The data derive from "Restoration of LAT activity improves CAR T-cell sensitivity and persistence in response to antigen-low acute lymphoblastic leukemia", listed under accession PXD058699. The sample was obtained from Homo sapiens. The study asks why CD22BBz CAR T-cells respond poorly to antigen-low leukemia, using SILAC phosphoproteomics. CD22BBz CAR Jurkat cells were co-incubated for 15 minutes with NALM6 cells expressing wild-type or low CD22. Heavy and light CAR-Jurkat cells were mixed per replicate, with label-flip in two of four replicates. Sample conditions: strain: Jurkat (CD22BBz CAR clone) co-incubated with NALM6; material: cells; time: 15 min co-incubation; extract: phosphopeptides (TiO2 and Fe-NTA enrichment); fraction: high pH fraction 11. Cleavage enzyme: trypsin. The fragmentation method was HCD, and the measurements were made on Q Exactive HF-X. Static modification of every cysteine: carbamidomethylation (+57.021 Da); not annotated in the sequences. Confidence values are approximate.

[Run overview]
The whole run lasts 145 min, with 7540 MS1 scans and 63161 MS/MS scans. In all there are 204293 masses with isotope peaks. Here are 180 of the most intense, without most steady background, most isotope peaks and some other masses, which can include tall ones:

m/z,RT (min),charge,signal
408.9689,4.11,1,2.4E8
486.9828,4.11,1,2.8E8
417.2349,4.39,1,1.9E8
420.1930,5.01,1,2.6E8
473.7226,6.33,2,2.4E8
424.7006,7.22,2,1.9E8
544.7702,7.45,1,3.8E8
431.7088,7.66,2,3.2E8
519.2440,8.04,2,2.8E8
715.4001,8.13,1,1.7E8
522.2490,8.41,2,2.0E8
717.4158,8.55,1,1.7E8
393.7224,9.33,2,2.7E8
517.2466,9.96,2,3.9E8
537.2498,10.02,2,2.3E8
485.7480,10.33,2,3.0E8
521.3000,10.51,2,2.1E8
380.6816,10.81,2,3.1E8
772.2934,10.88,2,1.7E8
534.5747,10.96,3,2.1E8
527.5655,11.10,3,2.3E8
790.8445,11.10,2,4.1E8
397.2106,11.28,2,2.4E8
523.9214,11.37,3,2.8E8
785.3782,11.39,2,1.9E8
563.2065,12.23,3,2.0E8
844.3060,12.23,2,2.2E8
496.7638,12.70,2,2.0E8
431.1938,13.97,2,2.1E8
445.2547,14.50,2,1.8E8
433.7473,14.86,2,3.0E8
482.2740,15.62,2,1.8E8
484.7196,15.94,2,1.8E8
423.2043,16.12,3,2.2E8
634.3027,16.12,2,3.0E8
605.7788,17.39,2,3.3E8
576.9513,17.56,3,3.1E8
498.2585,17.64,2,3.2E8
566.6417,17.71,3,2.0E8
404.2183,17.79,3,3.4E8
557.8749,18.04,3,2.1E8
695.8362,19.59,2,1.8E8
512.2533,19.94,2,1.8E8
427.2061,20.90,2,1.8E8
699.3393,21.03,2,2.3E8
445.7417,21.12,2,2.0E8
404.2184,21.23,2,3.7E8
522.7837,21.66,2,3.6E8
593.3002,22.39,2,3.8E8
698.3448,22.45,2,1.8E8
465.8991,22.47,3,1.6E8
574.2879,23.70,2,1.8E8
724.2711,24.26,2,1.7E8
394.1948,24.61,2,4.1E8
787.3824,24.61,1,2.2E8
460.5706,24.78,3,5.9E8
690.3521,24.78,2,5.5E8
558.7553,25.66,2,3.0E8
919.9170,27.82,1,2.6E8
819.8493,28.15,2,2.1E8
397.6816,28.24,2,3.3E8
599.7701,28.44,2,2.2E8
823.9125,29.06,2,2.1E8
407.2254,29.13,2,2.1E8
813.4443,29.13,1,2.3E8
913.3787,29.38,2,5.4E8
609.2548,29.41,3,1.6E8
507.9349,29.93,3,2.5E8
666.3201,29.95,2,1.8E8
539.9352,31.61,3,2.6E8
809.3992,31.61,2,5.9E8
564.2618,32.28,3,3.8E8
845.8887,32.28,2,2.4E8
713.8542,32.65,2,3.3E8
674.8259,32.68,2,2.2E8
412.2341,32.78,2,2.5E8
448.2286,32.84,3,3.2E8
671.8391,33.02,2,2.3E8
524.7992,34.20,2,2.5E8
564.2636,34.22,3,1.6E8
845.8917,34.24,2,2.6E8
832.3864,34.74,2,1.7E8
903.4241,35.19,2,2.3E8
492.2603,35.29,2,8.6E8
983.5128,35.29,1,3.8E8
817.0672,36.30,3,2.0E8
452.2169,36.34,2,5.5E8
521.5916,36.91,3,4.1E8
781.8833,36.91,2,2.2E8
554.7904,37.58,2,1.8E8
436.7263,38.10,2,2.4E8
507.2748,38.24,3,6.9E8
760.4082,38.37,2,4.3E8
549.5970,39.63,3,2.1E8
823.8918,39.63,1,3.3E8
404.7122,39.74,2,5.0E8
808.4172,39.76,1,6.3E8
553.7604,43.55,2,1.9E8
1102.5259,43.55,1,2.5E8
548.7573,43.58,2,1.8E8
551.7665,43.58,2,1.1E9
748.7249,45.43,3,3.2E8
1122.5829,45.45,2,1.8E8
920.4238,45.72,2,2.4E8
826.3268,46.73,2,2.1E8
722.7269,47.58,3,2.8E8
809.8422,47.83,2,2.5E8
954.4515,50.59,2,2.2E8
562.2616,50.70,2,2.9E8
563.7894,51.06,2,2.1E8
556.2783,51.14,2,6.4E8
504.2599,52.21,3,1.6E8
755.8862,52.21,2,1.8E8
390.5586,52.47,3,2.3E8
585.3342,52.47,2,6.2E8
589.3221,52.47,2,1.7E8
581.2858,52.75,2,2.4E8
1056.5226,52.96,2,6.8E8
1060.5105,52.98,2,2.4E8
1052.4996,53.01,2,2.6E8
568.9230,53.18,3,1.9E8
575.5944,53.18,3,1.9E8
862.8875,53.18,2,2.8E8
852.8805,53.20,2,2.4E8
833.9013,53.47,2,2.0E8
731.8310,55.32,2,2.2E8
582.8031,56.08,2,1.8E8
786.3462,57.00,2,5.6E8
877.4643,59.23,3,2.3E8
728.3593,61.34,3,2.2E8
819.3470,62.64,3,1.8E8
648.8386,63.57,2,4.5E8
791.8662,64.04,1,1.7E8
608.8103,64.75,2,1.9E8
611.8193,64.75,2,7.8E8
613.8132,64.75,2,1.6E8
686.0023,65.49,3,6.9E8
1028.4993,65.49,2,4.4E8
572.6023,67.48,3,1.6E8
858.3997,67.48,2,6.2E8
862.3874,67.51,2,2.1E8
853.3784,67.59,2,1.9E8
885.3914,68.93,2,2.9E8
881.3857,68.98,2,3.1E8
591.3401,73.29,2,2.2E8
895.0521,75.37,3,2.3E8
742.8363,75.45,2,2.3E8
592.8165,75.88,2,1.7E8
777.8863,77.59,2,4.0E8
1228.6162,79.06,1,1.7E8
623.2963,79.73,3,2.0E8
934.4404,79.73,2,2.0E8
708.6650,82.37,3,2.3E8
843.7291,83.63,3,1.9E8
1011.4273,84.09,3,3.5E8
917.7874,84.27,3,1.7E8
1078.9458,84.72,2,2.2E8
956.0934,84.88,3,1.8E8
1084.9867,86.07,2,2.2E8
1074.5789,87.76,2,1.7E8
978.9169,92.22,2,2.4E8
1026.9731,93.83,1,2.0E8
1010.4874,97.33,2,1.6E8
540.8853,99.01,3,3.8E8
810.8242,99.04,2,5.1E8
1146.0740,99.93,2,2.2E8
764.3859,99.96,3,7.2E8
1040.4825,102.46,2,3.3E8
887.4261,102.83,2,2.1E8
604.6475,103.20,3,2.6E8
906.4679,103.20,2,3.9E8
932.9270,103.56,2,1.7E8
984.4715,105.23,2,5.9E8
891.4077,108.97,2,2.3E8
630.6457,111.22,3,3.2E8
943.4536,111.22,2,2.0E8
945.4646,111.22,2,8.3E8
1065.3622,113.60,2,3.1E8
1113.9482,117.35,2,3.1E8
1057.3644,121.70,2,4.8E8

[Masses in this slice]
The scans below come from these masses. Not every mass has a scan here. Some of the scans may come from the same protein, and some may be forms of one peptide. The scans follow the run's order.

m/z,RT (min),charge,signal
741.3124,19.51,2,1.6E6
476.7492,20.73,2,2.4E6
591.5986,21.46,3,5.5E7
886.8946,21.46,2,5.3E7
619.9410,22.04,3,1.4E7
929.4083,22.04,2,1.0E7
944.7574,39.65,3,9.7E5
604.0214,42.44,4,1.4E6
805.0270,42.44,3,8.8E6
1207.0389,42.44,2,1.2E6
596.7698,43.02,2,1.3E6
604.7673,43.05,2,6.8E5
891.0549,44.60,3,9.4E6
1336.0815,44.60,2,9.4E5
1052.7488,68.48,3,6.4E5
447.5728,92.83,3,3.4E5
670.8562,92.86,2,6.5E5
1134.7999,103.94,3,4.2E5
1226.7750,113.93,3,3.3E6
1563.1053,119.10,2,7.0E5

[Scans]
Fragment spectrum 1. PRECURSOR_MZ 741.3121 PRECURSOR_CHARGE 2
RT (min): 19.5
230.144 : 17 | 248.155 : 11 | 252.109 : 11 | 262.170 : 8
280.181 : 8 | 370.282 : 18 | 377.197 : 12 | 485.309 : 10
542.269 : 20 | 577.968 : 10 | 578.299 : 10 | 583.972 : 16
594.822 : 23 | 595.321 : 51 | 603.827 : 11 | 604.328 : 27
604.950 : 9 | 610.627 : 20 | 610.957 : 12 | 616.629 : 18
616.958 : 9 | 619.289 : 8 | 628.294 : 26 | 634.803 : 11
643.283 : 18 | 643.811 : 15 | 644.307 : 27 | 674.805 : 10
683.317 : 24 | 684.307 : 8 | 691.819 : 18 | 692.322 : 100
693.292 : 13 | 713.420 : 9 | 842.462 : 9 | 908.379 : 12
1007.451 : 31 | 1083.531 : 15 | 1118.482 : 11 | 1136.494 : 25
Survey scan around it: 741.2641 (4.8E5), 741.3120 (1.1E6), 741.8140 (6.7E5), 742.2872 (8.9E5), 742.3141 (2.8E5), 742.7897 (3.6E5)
Peak identities: y2 (280.181); b2 (248.155); b3 (377.197); y2-H2O (262.170); y8-H3PO4 (908.379); y9-H3PO4 (1007.451); y10-H3PO4 (1136.494); y11-H3PO4++ (634.803); b2-H2O (230.144); precursor-H3PO4++ (692.322)
Leading candidate: DK(+4.03)EVS(+79.97)DDEAEEK(+4.03)
Estimated confidence: 90%
Also possible: none
Source protein: Heat shock protein HSP 90-alpha (HSP90AA1, P07900)

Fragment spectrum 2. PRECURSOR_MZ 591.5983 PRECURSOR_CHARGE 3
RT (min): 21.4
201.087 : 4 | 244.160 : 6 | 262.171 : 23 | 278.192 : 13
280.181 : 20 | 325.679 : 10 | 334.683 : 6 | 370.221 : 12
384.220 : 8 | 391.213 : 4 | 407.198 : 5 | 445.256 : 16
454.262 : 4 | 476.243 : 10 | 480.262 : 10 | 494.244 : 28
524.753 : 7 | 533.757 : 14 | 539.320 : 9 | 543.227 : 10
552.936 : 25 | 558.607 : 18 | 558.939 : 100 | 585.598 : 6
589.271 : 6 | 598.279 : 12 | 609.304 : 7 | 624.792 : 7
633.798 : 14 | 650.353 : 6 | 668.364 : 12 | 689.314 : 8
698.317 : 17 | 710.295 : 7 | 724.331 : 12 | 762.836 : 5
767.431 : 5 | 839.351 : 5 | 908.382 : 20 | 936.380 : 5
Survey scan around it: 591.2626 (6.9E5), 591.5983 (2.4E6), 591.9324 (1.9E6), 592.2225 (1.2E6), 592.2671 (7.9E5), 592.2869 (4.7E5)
Relative to scan 1, this peptide measures about 291.16 Da heavier. The peaks in common include that scan's y2. Moved by the same mass: scan 1's b2 to 539.320 (b4 here), b3 to 668.364 (b5 here).
Peak identities: y2 (280.181); y4 (480.262); y5 (609.304); y6 (724.331); y7 (839.351); b3 (407.198); b4 (539.320); b5 (668.364); b5++ (334.683); b6 (767.431); b6++ (384.220); y2-H2O (262.171); y3-H2O (391.213); y8-H3PO4 (908.382); b5-H2O (650.353); b5-H2O++ (325.679); b8-H3PO4++ (476.243); b9-H3PO4++ (533.757); b10-H3PO4++ (598.279); b11-H3PO4++ (633.798); b12-H3PO4++ (698.317); b13-H3PO4++ (762.836); precursor-H3PO4+++ (558.939); precursor-H2O+++ (585.598); internal-EA (201.087)
Leading candidate: ER(+6.02)DK(+4.03)EVS(+79.97)DDEAEEK(+4.03)
Estimated confidence: 99%
Also possible: none
Source protein: Heat shock protein HSP 90-alpha (HSP90AA1, P07900)

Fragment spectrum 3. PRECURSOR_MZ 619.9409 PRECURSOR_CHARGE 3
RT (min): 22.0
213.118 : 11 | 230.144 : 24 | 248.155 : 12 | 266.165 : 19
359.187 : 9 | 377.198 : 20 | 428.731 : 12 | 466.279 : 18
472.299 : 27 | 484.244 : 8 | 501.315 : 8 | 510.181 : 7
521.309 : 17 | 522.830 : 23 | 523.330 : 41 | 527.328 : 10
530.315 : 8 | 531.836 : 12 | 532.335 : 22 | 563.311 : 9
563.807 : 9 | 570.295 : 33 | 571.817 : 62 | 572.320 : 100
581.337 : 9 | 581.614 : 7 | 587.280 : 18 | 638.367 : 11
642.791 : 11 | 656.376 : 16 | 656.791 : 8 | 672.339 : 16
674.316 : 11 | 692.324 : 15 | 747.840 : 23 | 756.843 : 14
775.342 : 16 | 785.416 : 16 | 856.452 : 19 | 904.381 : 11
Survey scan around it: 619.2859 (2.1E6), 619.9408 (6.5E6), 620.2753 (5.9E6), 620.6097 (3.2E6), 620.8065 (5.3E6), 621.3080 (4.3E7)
Against scan 1, this peptide measures about 376.19 Da heavier. Recurring here: that scan's b2 and b3. Moved by the same mass: that scan's y2 to 656.376 (y5 here).
Peak identities: y2 (266.165); y4 (527.328); y5 (656.376); y6 (785.416); y7 (856.452); y7++ (428.731); b2 (248.155); b3 (377.198); y5-H2O (638.367); y8-H2O++ (484.244); y11-H3PO4++ (642.791); y12-H3PO4++ (692.324); y13-H3PO4++ (756.843); b2-H2O (230.144); b3-H2O (359.187); b7-H3PO4 (775.342); b8-H3PO4 (904.381); b13-H3PO4++ (747.840); precursor-H3PO4+++ (587.280)
Leading candidate: DK(+4.03)EVS(+79.97)DDEAEEK(+4.03)EDK(+4.03)
Estimated confidence: 99%
Also possible: none
Source protein: Heat shock protein HSP 90-alpha (HSP90AA1, P07900)

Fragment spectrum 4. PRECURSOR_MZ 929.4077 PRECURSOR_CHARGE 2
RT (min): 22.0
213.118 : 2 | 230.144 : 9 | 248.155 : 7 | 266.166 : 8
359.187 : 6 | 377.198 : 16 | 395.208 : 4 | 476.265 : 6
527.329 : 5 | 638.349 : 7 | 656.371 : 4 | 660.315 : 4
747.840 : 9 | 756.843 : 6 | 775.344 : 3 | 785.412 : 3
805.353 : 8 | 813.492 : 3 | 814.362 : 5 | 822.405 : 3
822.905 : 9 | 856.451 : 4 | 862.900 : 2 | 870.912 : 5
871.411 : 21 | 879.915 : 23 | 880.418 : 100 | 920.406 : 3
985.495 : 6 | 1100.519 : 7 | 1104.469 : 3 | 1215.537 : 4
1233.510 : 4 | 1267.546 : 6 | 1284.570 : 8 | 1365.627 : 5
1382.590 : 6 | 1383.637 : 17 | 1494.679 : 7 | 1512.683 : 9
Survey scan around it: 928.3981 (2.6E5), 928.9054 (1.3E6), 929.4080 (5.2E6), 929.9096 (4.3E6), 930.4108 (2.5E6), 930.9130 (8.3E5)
The same neutral mass as scan 3, in a different charge state and at about the same time. Shared peaks include that scan's b2, b3, y2, y4, y5, y6 and y7.
Peak identities: y2 (266.166); y3 (395.208); y4 (527.329); y5 (656.371); y6 (785.412); y7 (856.451); y8 (985.495); y9 (1100.519); y10 (1215.537); b2 (248.155); b3 (377.198); b4 (476.265); y11-H3PO4 (1284.570); y12-H3PO4 (1383.637); y13-H3PO4 (1512.683); y13-H3PO4++ (756.843); y14-H3PO4++ (822.905); b2-H2O (230.144); b3-H2O (359.187); b6-H3PO4 (660.315); b7-H3PO4 (775.344); b10-H3PO4 (1104.469); b11-H3PO4 (1233.510); b12-H3PO4 (1365.627); b13-H3PO4 (1494.679); b13-H3PO4++ (747.840); b14-H3PO4++ (805.353); precursor-H3PO4++ (880.418); precursor-H2O++ (920.406)
Leading candidate: DK(+4.03)EVS(+79.97)DDEAEEK(+4.03)EDK(+4.03)
Estimated confidence: 99%
Also possible: none
Source protein: Heat shock protein HSP 90-alpha (HSP90AA1, P07900)

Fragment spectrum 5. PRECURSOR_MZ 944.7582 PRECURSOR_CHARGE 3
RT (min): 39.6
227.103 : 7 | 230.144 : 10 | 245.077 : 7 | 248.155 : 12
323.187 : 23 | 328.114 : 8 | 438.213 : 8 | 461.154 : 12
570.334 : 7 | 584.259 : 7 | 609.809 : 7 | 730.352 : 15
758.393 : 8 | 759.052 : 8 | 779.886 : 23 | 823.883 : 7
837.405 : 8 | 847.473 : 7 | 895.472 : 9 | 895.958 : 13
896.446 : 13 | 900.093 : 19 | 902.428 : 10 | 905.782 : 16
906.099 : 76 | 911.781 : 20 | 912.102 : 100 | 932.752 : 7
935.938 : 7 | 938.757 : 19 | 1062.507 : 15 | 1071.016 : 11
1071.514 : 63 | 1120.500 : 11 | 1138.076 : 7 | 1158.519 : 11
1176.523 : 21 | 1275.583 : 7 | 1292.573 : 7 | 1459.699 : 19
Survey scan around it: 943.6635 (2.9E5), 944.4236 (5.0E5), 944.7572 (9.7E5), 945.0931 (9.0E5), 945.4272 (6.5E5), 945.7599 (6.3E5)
Peak identities: y3 (323.187); y4 (438.213); y5 (570.334); y19++ (1120.500); b4 (461.154); b10 (1176.523); b11 (1275.583); y2-H2O (248.155); y13-H3PO4 (1459.699); y13-H3PO4++ (730.352); y14-H3PO4++ (779.886); y15-H3PO4++ (837.405); y19-H3PO4++ (1071.514); b3-H2O (328.114); b10-H2O (1158.519); b23-H3PO4++ (1292.573); precursor-H3PO4+++ (912.102); precursor-H2O+++ (938.757); internal-PE (227.103); internal-ED (245.077); internal-PEIED (584.259)
Leading candidate: ESEDK(+4.03)PEIEDVGS(+79.97)DEEEEK(+4.03)K(+4.03)DGDK(+4.03)
Estimated confidence: 90%
Also possible: none
Source protein: Heat shock protein HSP 90-alpha (HSP90AA1, P07900)

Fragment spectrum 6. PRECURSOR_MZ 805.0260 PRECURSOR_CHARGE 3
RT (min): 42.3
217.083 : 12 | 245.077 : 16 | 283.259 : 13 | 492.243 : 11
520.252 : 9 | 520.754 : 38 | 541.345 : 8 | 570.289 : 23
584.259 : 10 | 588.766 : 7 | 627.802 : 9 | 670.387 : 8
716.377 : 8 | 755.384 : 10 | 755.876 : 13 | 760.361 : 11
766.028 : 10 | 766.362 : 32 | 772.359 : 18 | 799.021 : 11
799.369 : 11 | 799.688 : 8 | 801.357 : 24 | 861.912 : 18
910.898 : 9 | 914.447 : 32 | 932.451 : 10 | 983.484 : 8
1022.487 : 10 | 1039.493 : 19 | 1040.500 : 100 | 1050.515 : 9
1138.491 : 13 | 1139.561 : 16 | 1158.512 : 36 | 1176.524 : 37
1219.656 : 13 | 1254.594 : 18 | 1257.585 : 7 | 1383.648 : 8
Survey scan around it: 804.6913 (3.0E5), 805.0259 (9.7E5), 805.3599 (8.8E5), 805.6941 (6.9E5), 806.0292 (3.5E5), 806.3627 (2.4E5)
Peak identities: y2 (283.259); y4 (541.345); y5 (670.387); y15++ (910.898); b2 (217.083); b8 (932.451); b10 (1176.524); b10++ (588.766); y8-H3PO4 (983.484); y8-H3PO4++ (492.243); y9-H3PO4 (1040.500); y9-H3PO4++ (520.754); y10-H3PO4 (1139.561); y10-H3PO4++ (570.289); y11-H3PO4 (1254.594); y11-H3PO4++ (627.802); y12-H3PO4 (1383.648); y15-H3PO4++ (861.912); b7-H2O (801.357); b10-H2O (1158.512); b11-H2O (1257.585); precursor-H3PO4+++ (772.359); precursor-H2O+++ (799.021); internal-ED (245.077); internal-PEIED (584.259)
Leading candidate: ESEDK(+4.03)PEIEDVGS(+79.97)DEEEEK(+4.03)K(+4.03)
Estimated confidence: 99%
Also possible: none
Source protein: Heat shock protein HSP 90-alpha (HSP90AA1, P07900)

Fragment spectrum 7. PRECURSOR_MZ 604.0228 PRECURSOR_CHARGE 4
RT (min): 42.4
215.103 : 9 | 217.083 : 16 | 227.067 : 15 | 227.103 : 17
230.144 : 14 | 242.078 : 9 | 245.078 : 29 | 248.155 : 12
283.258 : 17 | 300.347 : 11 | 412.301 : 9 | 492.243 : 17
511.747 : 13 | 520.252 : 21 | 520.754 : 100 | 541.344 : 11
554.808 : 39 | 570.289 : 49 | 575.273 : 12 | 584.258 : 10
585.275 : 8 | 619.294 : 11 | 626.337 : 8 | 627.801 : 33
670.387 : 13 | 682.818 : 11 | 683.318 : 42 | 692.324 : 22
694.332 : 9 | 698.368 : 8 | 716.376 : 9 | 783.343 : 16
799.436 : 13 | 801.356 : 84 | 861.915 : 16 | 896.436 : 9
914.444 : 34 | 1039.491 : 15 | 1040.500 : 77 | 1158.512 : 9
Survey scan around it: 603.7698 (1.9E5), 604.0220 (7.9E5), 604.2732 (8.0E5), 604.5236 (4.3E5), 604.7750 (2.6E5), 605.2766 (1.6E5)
The same neutral mass as scan 6, in a different charge state and at about the same time. The peaks in common include scan 6's b2, y2, y4 and y5.
Peak identities: y2 (283.258); y3 (412.301); y4 (541.344); y5 (670.387); y6 (799.436); b2 (217.083); y8-H3PO4++ (492.243); y9-H3PO4 (1040.500); y9-H3PO4++ (520.754); y10-H3PO4++ (570.289); y11-H3PO4++ (627.801); y12-H3PO4++ (692.324); y15-H3PO4++ (861.915); b7-H2O (801.356); b10-H2O (1158.512); internal-DV (215.103); internal-ED-H2O (227.067); internal-PE (227.103); internal-ED (245.078); internal-DK(+4.03) (248.155); internal-EEEK(+4.03) (520.252); internal-PEIED (584.258)
Leading candidate: ESEDK(+4.03)PEIEDVGS(+79.97)DEEEEK(+4.03)K(+4.03)
Estimated confidence: 99%
Also possible: none
Source protein: Heat shock protein HSP 90-alpha (HSP90AA1, P07900)

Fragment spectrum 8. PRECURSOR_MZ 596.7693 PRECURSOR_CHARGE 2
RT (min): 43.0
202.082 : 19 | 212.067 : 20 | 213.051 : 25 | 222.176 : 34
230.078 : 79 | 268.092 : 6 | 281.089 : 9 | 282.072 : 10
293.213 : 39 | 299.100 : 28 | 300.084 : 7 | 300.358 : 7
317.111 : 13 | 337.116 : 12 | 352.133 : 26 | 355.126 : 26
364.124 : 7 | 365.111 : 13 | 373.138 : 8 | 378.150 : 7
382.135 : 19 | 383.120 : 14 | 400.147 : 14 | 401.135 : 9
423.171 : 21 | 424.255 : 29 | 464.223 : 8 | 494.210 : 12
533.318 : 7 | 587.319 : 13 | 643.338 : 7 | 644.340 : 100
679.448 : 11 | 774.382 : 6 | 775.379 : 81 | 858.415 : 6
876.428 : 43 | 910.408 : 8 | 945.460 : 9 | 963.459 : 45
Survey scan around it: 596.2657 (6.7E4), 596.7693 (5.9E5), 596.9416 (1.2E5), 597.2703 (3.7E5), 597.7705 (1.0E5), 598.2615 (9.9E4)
Peak identities: y2 (222.176); y3 (293.213); y4 (424.255); y5 (587.319); y6 (644.340); y7 (775.379); y8 (876.428); y9 (963.459); b2 (230.078); b3 (317.111); y8-H2O (858.415); b2-H2O (212.067); b2-NH3 (213.051); b3-H2O (299.100); b3-NH3 (300.084); b4-H2O (400.147); b4-NH3 (401.135); a2 (202.082); internal-MGY (352.133); internal-GYMA (423.171)
Leading candidate: DNSTMGYMAAK(+4.03)
Estimated confidence: 99%
Also possible: none
Source protein: Heat shock protein HSP 90-alpha (HSP90AA1, P07900)

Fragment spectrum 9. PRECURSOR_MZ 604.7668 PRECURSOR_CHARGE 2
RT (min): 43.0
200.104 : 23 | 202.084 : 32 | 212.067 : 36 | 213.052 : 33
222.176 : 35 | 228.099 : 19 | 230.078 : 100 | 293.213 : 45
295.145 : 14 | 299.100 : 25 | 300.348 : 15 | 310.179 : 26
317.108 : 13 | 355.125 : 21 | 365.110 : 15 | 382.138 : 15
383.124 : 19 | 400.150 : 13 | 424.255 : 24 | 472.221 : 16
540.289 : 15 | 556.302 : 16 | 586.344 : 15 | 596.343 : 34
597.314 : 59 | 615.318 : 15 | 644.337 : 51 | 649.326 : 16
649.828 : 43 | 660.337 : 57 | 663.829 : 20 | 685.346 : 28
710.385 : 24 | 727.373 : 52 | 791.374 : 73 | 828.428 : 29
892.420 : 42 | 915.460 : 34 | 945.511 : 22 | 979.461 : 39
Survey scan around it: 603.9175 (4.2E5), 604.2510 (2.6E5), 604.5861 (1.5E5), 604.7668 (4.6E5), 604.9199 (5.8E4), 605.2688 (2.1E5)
Against scan 8, this peptide measures about 15.99 Da heavier. Shared peaks include scan 8's b2, b3, y2, y3, y4 and y6. Shifted by that mass: that scan's y7 to 791.374, y8 to 892.420, y9 to 979.461.
Peak identities: y2 (222.176); y3 (293.213); y4 (424.255); y6 (644.337); y7 (791.374); y8 (892.420); y9 (979.461); b2 (230.078); b3 (317.108); y7-CH4SO (727.373); y8-CH4SO (828.428); y9-CH4SO (915.460); b2-H2O (212.067); b2-NH3 (213.052); b3-H2O (299.100); b4-H2O (400.150); a2 (202.084)
Leading candidate: DNSTM(+15.99)GYMAAK(+4.03)
Estimated confidence: 95%
Also possible: none
Source protein: Heat shock protein HSP 90-alpha (HSP90AA1, P07900)

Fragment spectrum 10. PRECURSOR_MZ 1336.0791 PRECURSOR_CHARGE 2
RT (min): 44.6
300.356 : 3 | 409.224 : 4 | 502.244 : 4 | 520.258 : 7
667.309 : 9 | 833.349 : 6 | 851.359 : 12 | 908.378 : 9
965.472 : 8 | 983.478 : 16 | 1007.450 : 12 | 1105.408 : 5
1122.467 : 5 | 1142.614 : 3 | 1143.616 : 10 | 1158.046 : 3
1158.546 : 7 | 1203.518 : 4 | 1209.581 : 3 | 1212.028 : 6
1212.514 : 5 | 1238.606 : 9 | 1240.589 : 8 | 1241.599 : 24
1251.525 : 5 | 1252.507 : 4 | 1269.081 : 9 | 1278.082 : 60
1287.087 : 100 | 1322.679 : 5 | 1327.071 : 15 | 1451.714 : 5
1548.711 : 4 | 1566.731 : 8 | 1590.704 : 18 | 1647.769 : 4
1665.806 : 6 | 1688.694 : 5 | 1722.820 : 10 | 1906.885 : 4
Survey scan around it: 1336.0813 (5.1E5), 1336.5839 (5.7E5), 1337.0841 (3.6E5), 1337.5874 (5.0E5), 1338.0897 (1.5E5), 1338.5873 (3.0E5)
Peak identities: y3 (409.224); y5 (667.309); y9 (1105.408); y14 (1688.694); b4 (520.258); b7 (851.359); b8 (983.478); b10 (1209.581); b11 (1322.679); b12 (1451.714); b13 (1566.731); b14 (1665.806); b15 (1722.820); y8-H3PO4 (908.378); y9-H3PO4 (1007.450); y10-H3PO4 (1122.467); y11-H3PO4 (1251.525); y14-H3PO4 (1590.704); y20-H3PO4++ (1158.046); b4-H2O (502.244); b7-H2O (833.349); b8-H2O (965.472); b13-H2O (1548.711); b14-H2O (1647.769); b17-H3PO4 (1906.885); b21-H3PO4++ (1212.028); b21-NH3++ (1252.507); precursor-H3PO4++ (1287.087); precursor-H2O++ (1327.071); y20-H3PO4++ iso1 (1158.546)
Leading candidate: EEK(+4.03)ESEDK(+4.03)PEIEDVGS(+79.97)DEEEEK(+4.03)
Estimated confidence: 99%
Also possible: none
Source protein: Heat shock protein HSP 90-alpha (HSP90AA1, P07900)

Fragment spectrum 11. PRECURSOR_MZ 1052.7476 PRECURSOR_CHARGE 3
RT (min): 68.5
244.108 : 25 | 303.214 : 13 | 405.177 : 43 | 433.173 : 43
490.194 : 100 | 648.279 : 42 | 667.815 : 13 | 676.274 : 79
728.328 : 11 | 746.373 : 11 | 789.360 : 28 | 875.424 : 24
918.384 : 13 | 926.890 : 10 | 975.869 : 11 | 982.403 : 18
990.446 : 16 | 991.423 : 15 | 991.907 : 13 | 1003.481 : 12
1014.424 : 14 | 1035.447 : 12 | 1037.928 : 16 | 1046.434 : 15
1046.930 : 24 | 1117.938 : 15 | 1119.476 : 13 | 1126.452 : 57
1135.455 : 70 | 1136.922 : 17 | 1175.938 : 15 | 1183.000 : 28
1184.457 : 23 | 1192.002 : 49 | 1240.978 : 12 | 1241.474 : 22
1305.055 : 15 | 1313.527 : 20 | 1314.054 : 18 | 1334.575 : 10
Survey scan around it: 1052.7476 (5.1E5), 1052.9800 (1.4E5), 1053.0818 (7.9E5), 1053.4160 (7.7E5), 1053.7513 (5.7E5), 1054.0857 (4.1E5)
Peak identities: y2 (303.214); y6 (746.373); y7 (875.424); y8 (990.446); y9 (1119.476); y11++ (667.815); y16++ (975.869); y19++ (1184.457); y20++ (1240.978); b4 (433.173); b5 (490.194); b6 (676.274); b7 (789.360); y16-H3PO4++ (926.890); y17-H3PO4++ (991.423); y19-H3PO4++ (1135.455); y19-NH3++ (1175.938); y20-H3PO4++ (1192.002); y22-H3PO4++ (1313.527); a4 (405.177); a6 (648.279); internal-GW (244.108); y20++ iso1 (1241.474)
Leading candidate: (-17.03)-QTGYGWICQECDS(+79.97)SSSKEDENEAERK
Estimated confidence: 30%
Also possible: (-17.03)-QTGYGWICQECDSSS(+79.97)SKEDENEAERK, probability 30%; (-17.03)-QTGYGWICQECDSS(+79.97)SSKEDENEAERK, probability 20%; (-17.03)-QTGYGWICQECDSSSS(+79.97)KEDENEAERK, probability 5%
Source protein: PHD finger protein 14 (PHF14, O94880)

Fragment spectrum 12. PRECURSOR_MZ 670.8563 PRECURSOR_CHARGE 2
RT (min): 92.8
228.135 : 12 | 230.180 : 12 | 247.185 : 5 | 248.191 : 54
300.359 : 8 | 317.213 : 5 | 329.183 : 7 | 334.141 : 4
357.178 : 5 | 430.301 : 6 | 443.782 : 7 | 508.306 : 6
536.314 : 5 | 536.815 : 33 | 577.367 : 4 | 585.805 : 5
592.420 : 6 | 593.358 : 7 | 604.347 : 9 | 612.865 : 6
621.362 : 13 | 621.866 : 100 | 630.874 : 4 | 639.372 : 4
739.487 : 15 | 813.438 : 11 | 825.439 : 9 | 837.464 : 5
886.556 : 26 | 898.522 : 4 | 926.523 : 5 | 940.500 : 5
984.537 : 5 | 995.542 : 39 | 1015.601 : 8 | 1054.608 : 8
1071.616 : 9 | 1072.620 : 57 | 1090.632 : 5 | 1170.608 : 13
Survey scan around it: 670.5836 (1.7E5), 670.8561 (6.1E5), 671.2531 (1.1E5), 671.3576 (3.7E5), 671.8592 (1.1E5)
Peak identities: y2 (248.191); y6 (837.464); y7 (984.537); y9 (1170.608); y9++ (585.805); b3 (228.135); b4 (357.178); b7 (813.438); b8 (926.523); y2-H2O (230.180); y3-H3PO4 (317.213); y4-H3PO4 (430.301); y5-H3PO4 (592.420); y6-H3PO4 (739.487); y7-H3PO4 (886.556); y7-H3PO4++ (443.782); y8-H3PO4 (1015.601); y8-H3PO4++ (508.306); y9-H3PO4 (1072.620); y9-H3PO4++ (536.815); y10-H3PO4++ (593.358); b9-H3PO4 (995.542); a4 (329.183); precursor-H3PO4++ (621.866); internal-GEF (334.141)
Leading candidate: GIGEFFR(+6.02)LS(+79.97)PK(+4.03)
Estimated confidence: 99%
Also possible: none
Source protein: PCNA-associated factor (PCLAF, Q15004)

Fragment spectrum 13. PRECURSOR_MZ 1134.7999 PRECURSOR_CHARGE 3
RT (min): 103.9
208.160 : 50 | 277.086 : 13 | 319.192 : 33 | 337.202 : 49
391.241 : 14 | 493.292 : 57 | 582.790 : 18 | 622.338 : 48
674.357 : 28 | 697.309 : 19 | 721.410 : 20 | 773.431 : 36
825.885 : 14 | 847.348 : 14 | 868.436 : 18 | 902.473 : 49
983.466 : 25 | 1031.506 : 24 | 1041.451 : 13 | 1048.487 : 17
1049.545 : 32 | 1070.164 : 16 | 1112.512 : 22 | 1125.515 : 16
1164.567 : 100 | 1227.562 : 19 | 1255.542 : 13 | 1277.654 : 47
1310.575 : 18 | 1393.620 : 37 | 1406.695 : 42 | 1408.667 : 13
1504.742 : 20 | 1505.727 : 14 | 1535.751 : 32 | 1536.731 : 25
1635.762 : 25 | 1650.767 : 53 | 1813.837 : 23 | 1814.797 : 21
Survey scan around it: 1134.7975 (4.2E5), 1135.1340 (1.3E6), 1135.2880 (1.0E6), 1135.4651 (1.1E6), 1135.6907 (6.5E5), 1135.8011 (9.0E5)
Peak identities: y2 (208.160); y3 (337.202); y5 (493.292); y6 (622.338); y7 (721.410); y8 (868.436); y9 (983.466); y10 (1112.512); b3 (391.241); b6 (674.357); b7 (773.431); b8 (902.473); b9 (1049.545); b10 (1164.567); b10++ (582.790); b11 (1277.654); b12 (1406.695); b13 (1535.751); b14 (1650.767); b14++ (825.885); b15 (1813.837); y3-H2O (319.192); y12-H3PO4 (1310.575)
Leading candidate: VR(+6.02)EPGEVEFDIEEDYT(+79.97)T(+79.97)DEDM(+15.99)VEGVEGK(+4.03)
Estimated confidence: 80%
Also possible: VR(+6.02)EPGEVEFDIEEDY(+79.97)TT(+79.97)DEDM(+15.99)VEGVEGK(+4.03), probability 10%
Source protein: Histone lysine demethylase PHF8 (PHF8, Q9UPP1)

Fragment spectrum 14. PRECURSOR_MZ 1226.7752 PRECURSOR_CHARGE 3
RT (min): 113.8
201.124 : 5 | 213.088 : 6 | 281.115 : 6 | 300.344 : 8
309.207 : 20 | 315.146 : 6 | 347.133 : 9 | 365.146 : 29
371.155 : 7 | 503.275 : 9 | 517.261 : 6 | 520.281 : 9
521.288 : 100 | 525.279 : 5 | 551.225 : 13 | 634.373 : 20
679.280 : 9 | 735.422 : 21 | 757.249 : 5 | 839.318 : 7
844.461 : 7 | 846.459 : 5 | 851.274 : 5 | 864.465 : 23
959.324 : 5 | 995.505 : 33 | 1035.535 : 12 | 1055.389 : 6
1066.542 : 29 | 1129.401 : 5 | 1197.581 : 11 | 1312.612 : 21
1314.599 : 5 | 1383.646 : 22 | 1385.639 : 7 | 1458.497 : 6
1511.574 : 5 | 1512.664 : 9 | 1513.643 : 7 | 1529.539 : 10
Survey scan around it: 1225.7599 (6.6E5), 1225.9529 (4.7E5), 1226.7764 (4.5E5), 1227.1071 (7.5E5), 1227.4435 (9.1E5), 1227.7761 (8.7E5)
Peak identities: y3 (309.207); y5 (521.288); y6 (634.373); y7 (735.422); y8 (864.465); y9 (995.505); y10 (1066.542); y11 (1197.581); y12 (1312.612); y13 (1383.646); b3 (365.146); b4 (551.225); b5 (679.280); b6 (839.318); b8 (1055.389); b11 (1458.497); b12 (1529.539); y5-H2O (503.275); y8-H2O (846.459); b3-H2O (347.133); internal-PD (213.088); internal-WQ (315.146); internal-PDGT (371.155)
Leading candidate: NSYWQCSECDQAGS(+79.97)S(+79.97)DMEADMAMETLPDGTK(+4.03)
Estimated confidence: 95%
Also possible: none
Source protein: PHD finger protein 14 (PHF14, O94880)

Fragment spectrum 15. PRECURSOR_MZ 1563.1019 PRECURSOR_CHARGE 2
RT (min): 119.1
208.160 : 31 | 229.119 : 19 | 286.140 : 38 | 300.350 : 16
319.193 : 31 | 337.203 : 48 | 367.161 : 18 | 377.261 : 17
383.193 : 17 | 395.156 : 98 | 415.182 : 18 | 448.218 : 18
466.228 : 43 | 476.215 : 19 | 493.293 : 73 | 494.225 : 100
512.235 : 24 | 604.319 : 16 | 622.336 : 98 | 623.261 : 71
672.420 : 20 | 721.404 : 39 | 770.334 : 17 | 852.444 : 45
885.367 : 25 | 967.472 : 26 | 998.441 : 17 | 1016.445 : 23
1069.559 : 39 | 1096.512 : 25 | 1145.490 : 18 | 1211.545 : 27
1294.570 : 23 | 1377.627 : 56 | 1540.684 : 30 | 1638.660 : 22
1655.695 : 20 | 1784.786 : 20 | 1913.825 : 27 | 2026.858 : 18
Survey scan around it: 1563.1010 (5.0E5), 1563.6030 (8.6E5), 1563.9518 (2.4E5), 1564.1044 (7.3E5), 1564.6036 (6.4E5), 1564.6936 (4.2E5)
Peak identities: y2 (208.160); y3 (337.203); y5 (493.293); y6 (622.336); y7 (721.404); y8 (852.444); y9 (967.472); y10 (1096.512); y11 (1211.545); b5 (512.235); y3-H2O (319.193); y6-H2O (604.319); y12-H3PO4 (1294.570); y14-H3PO4 (1638.660); b4-H2O (395.156); b5-H2O (494.225); b7-H2O (770.334); b8-H2O (885.367); b9-H2O (998.441); internal-EV (229.119); internal-GEV (286.140); internal-PGEV (383.193); internal-GEVE (415.182)
Leading candidate: EPGEVEFDIEEDYT(+79.97)T(+79.97)DEDMVEGVEGK(+4.03)
Estimated confidence: 65%
Also possible: EPGEVEFDIEEDY(+79.97)TT(+79.97)DEDMVEGVEGK(+4.03), probability 20%; EPGEVEFDIEEDY(+79.97)T(+79.97)TDEDMVEGVEGK(+4.03), probability 10%
Source protein: Histone lysine demethylase PHF8 (PHF8, Q9UPP1)

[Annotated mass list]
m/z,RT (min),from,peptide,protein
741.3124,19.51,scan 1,DK(+4.03)EVS(+79.97)DDEAEEK(+4.03),HSP90AA1
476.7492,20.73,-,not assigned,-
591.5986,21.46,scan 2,ER(+6.02)DK(+4.03)EVS(+79.97)DDEAEEK(+4.03),HSP90AA1
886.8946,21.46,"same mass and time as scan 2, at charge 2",ER(+6.02)DK(+4.03)EVS(+79.97)DDEAEEK(+4.03),HSP90AA1
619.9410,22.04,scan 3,DK(+4.03)EVS(+79.97)DDEAEEK(+4.03)EDK(+4.03),HSP90AA1
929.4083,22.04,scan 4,DK(+4.03)EVS(+79.97)DDEAEEK(+4.03)EDK(+4.03),HSP90AA1
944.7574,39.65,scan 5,ESEDK(+4.03)PEIEDVGS(+79.97)DEEEEK(+4.03)K(+4.03)DGDK(+4.03),HSP90AA1
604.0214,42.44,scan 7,ESEDK(+4.03)PEIEDVGS(+79.97)DEEEEK(+4.03)K(+4.03),HSP90AA1
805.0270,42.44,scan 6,ESEDK(+4.03)PEIEDVGS(+79.97)DEEEEK(+4.03)K(+4.03),HSP90AA1
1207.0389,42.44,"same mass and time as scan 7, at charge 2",ESEDK(+4.03)PEIEDVGS(+79.97)DEEEEK(+4.03)K(+4.03),HSP90AA1
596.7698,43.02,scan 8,DNSTMGYMAAK(+4.03),HSP90AA1
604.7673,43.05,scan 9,DNSTM(+15.99)GYMAAK(+4.03),HSP90AA1
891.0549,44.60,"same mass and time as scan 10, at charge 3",EEK(+4.03)ESEDK(+4.03)PEIEDVGS(+79.97)DEEEEK(+4.03),HSP90AA1
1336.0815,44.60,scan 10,EEK(+4.03)ESEDK(+4.03)PEIEDVGS(+79.97)DEEEEK(+4.03),HSP90AA1
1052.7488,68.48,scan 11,(-17.03)-QTGYGWICQECDS(+79.97)SSSKEDENEAERK (site uncertain),PHF14
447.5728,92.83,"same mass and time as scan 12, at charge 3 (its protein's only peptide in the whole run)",GIGEFFR(+6.02)LS(+79.97)PK(+4.03),PCLAF (rests on one peptide)
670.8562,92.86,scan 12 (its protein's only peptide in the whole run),GIGEFFR(+6.02)LS(+79.97)PK(+4.03),PCLAF (rests on one peptide)
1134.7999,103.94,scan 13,VR(+6.02)EPGEVEFDIEEDYT(+79.97)T(+79.97)DEDM(+15.99)VEGVEGK(+4.03) (site uncertain),PHF8
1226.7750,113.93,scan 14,NSYWQCSECDQAGS(+79.97)S(+79.97)DMEADMAMETLPDGTK(+4.03),PHF14
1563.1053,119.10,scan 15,EPGEVEFDIEEDYT(+79.97)T(+79.97)DEDMVEGVEGK(+4.03) (site uncertain),PHF8

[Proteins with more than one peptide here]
- Scans 1, 2, 3, 4, 5, 6, 7, 8, 9 and 10: 7 peptides of Heat shock protein HSP 90-alpha (HSP90AA1, P07900). These scans cover residues 225-241, 248-274 and 621-631 of its 732 residues.
- Scans 11 and 14: 2 peptides of PHD finger protein 14 (PHF14, O94880). These scans cover residues 768-798 and 908-933 of its 948 residues.
- Scans 13 and 15: 2 peptides of Histone lysine demethylase PHF8 (PHF8, Q9UPP1). These scans cover residues 690-717 of its 1060 residues.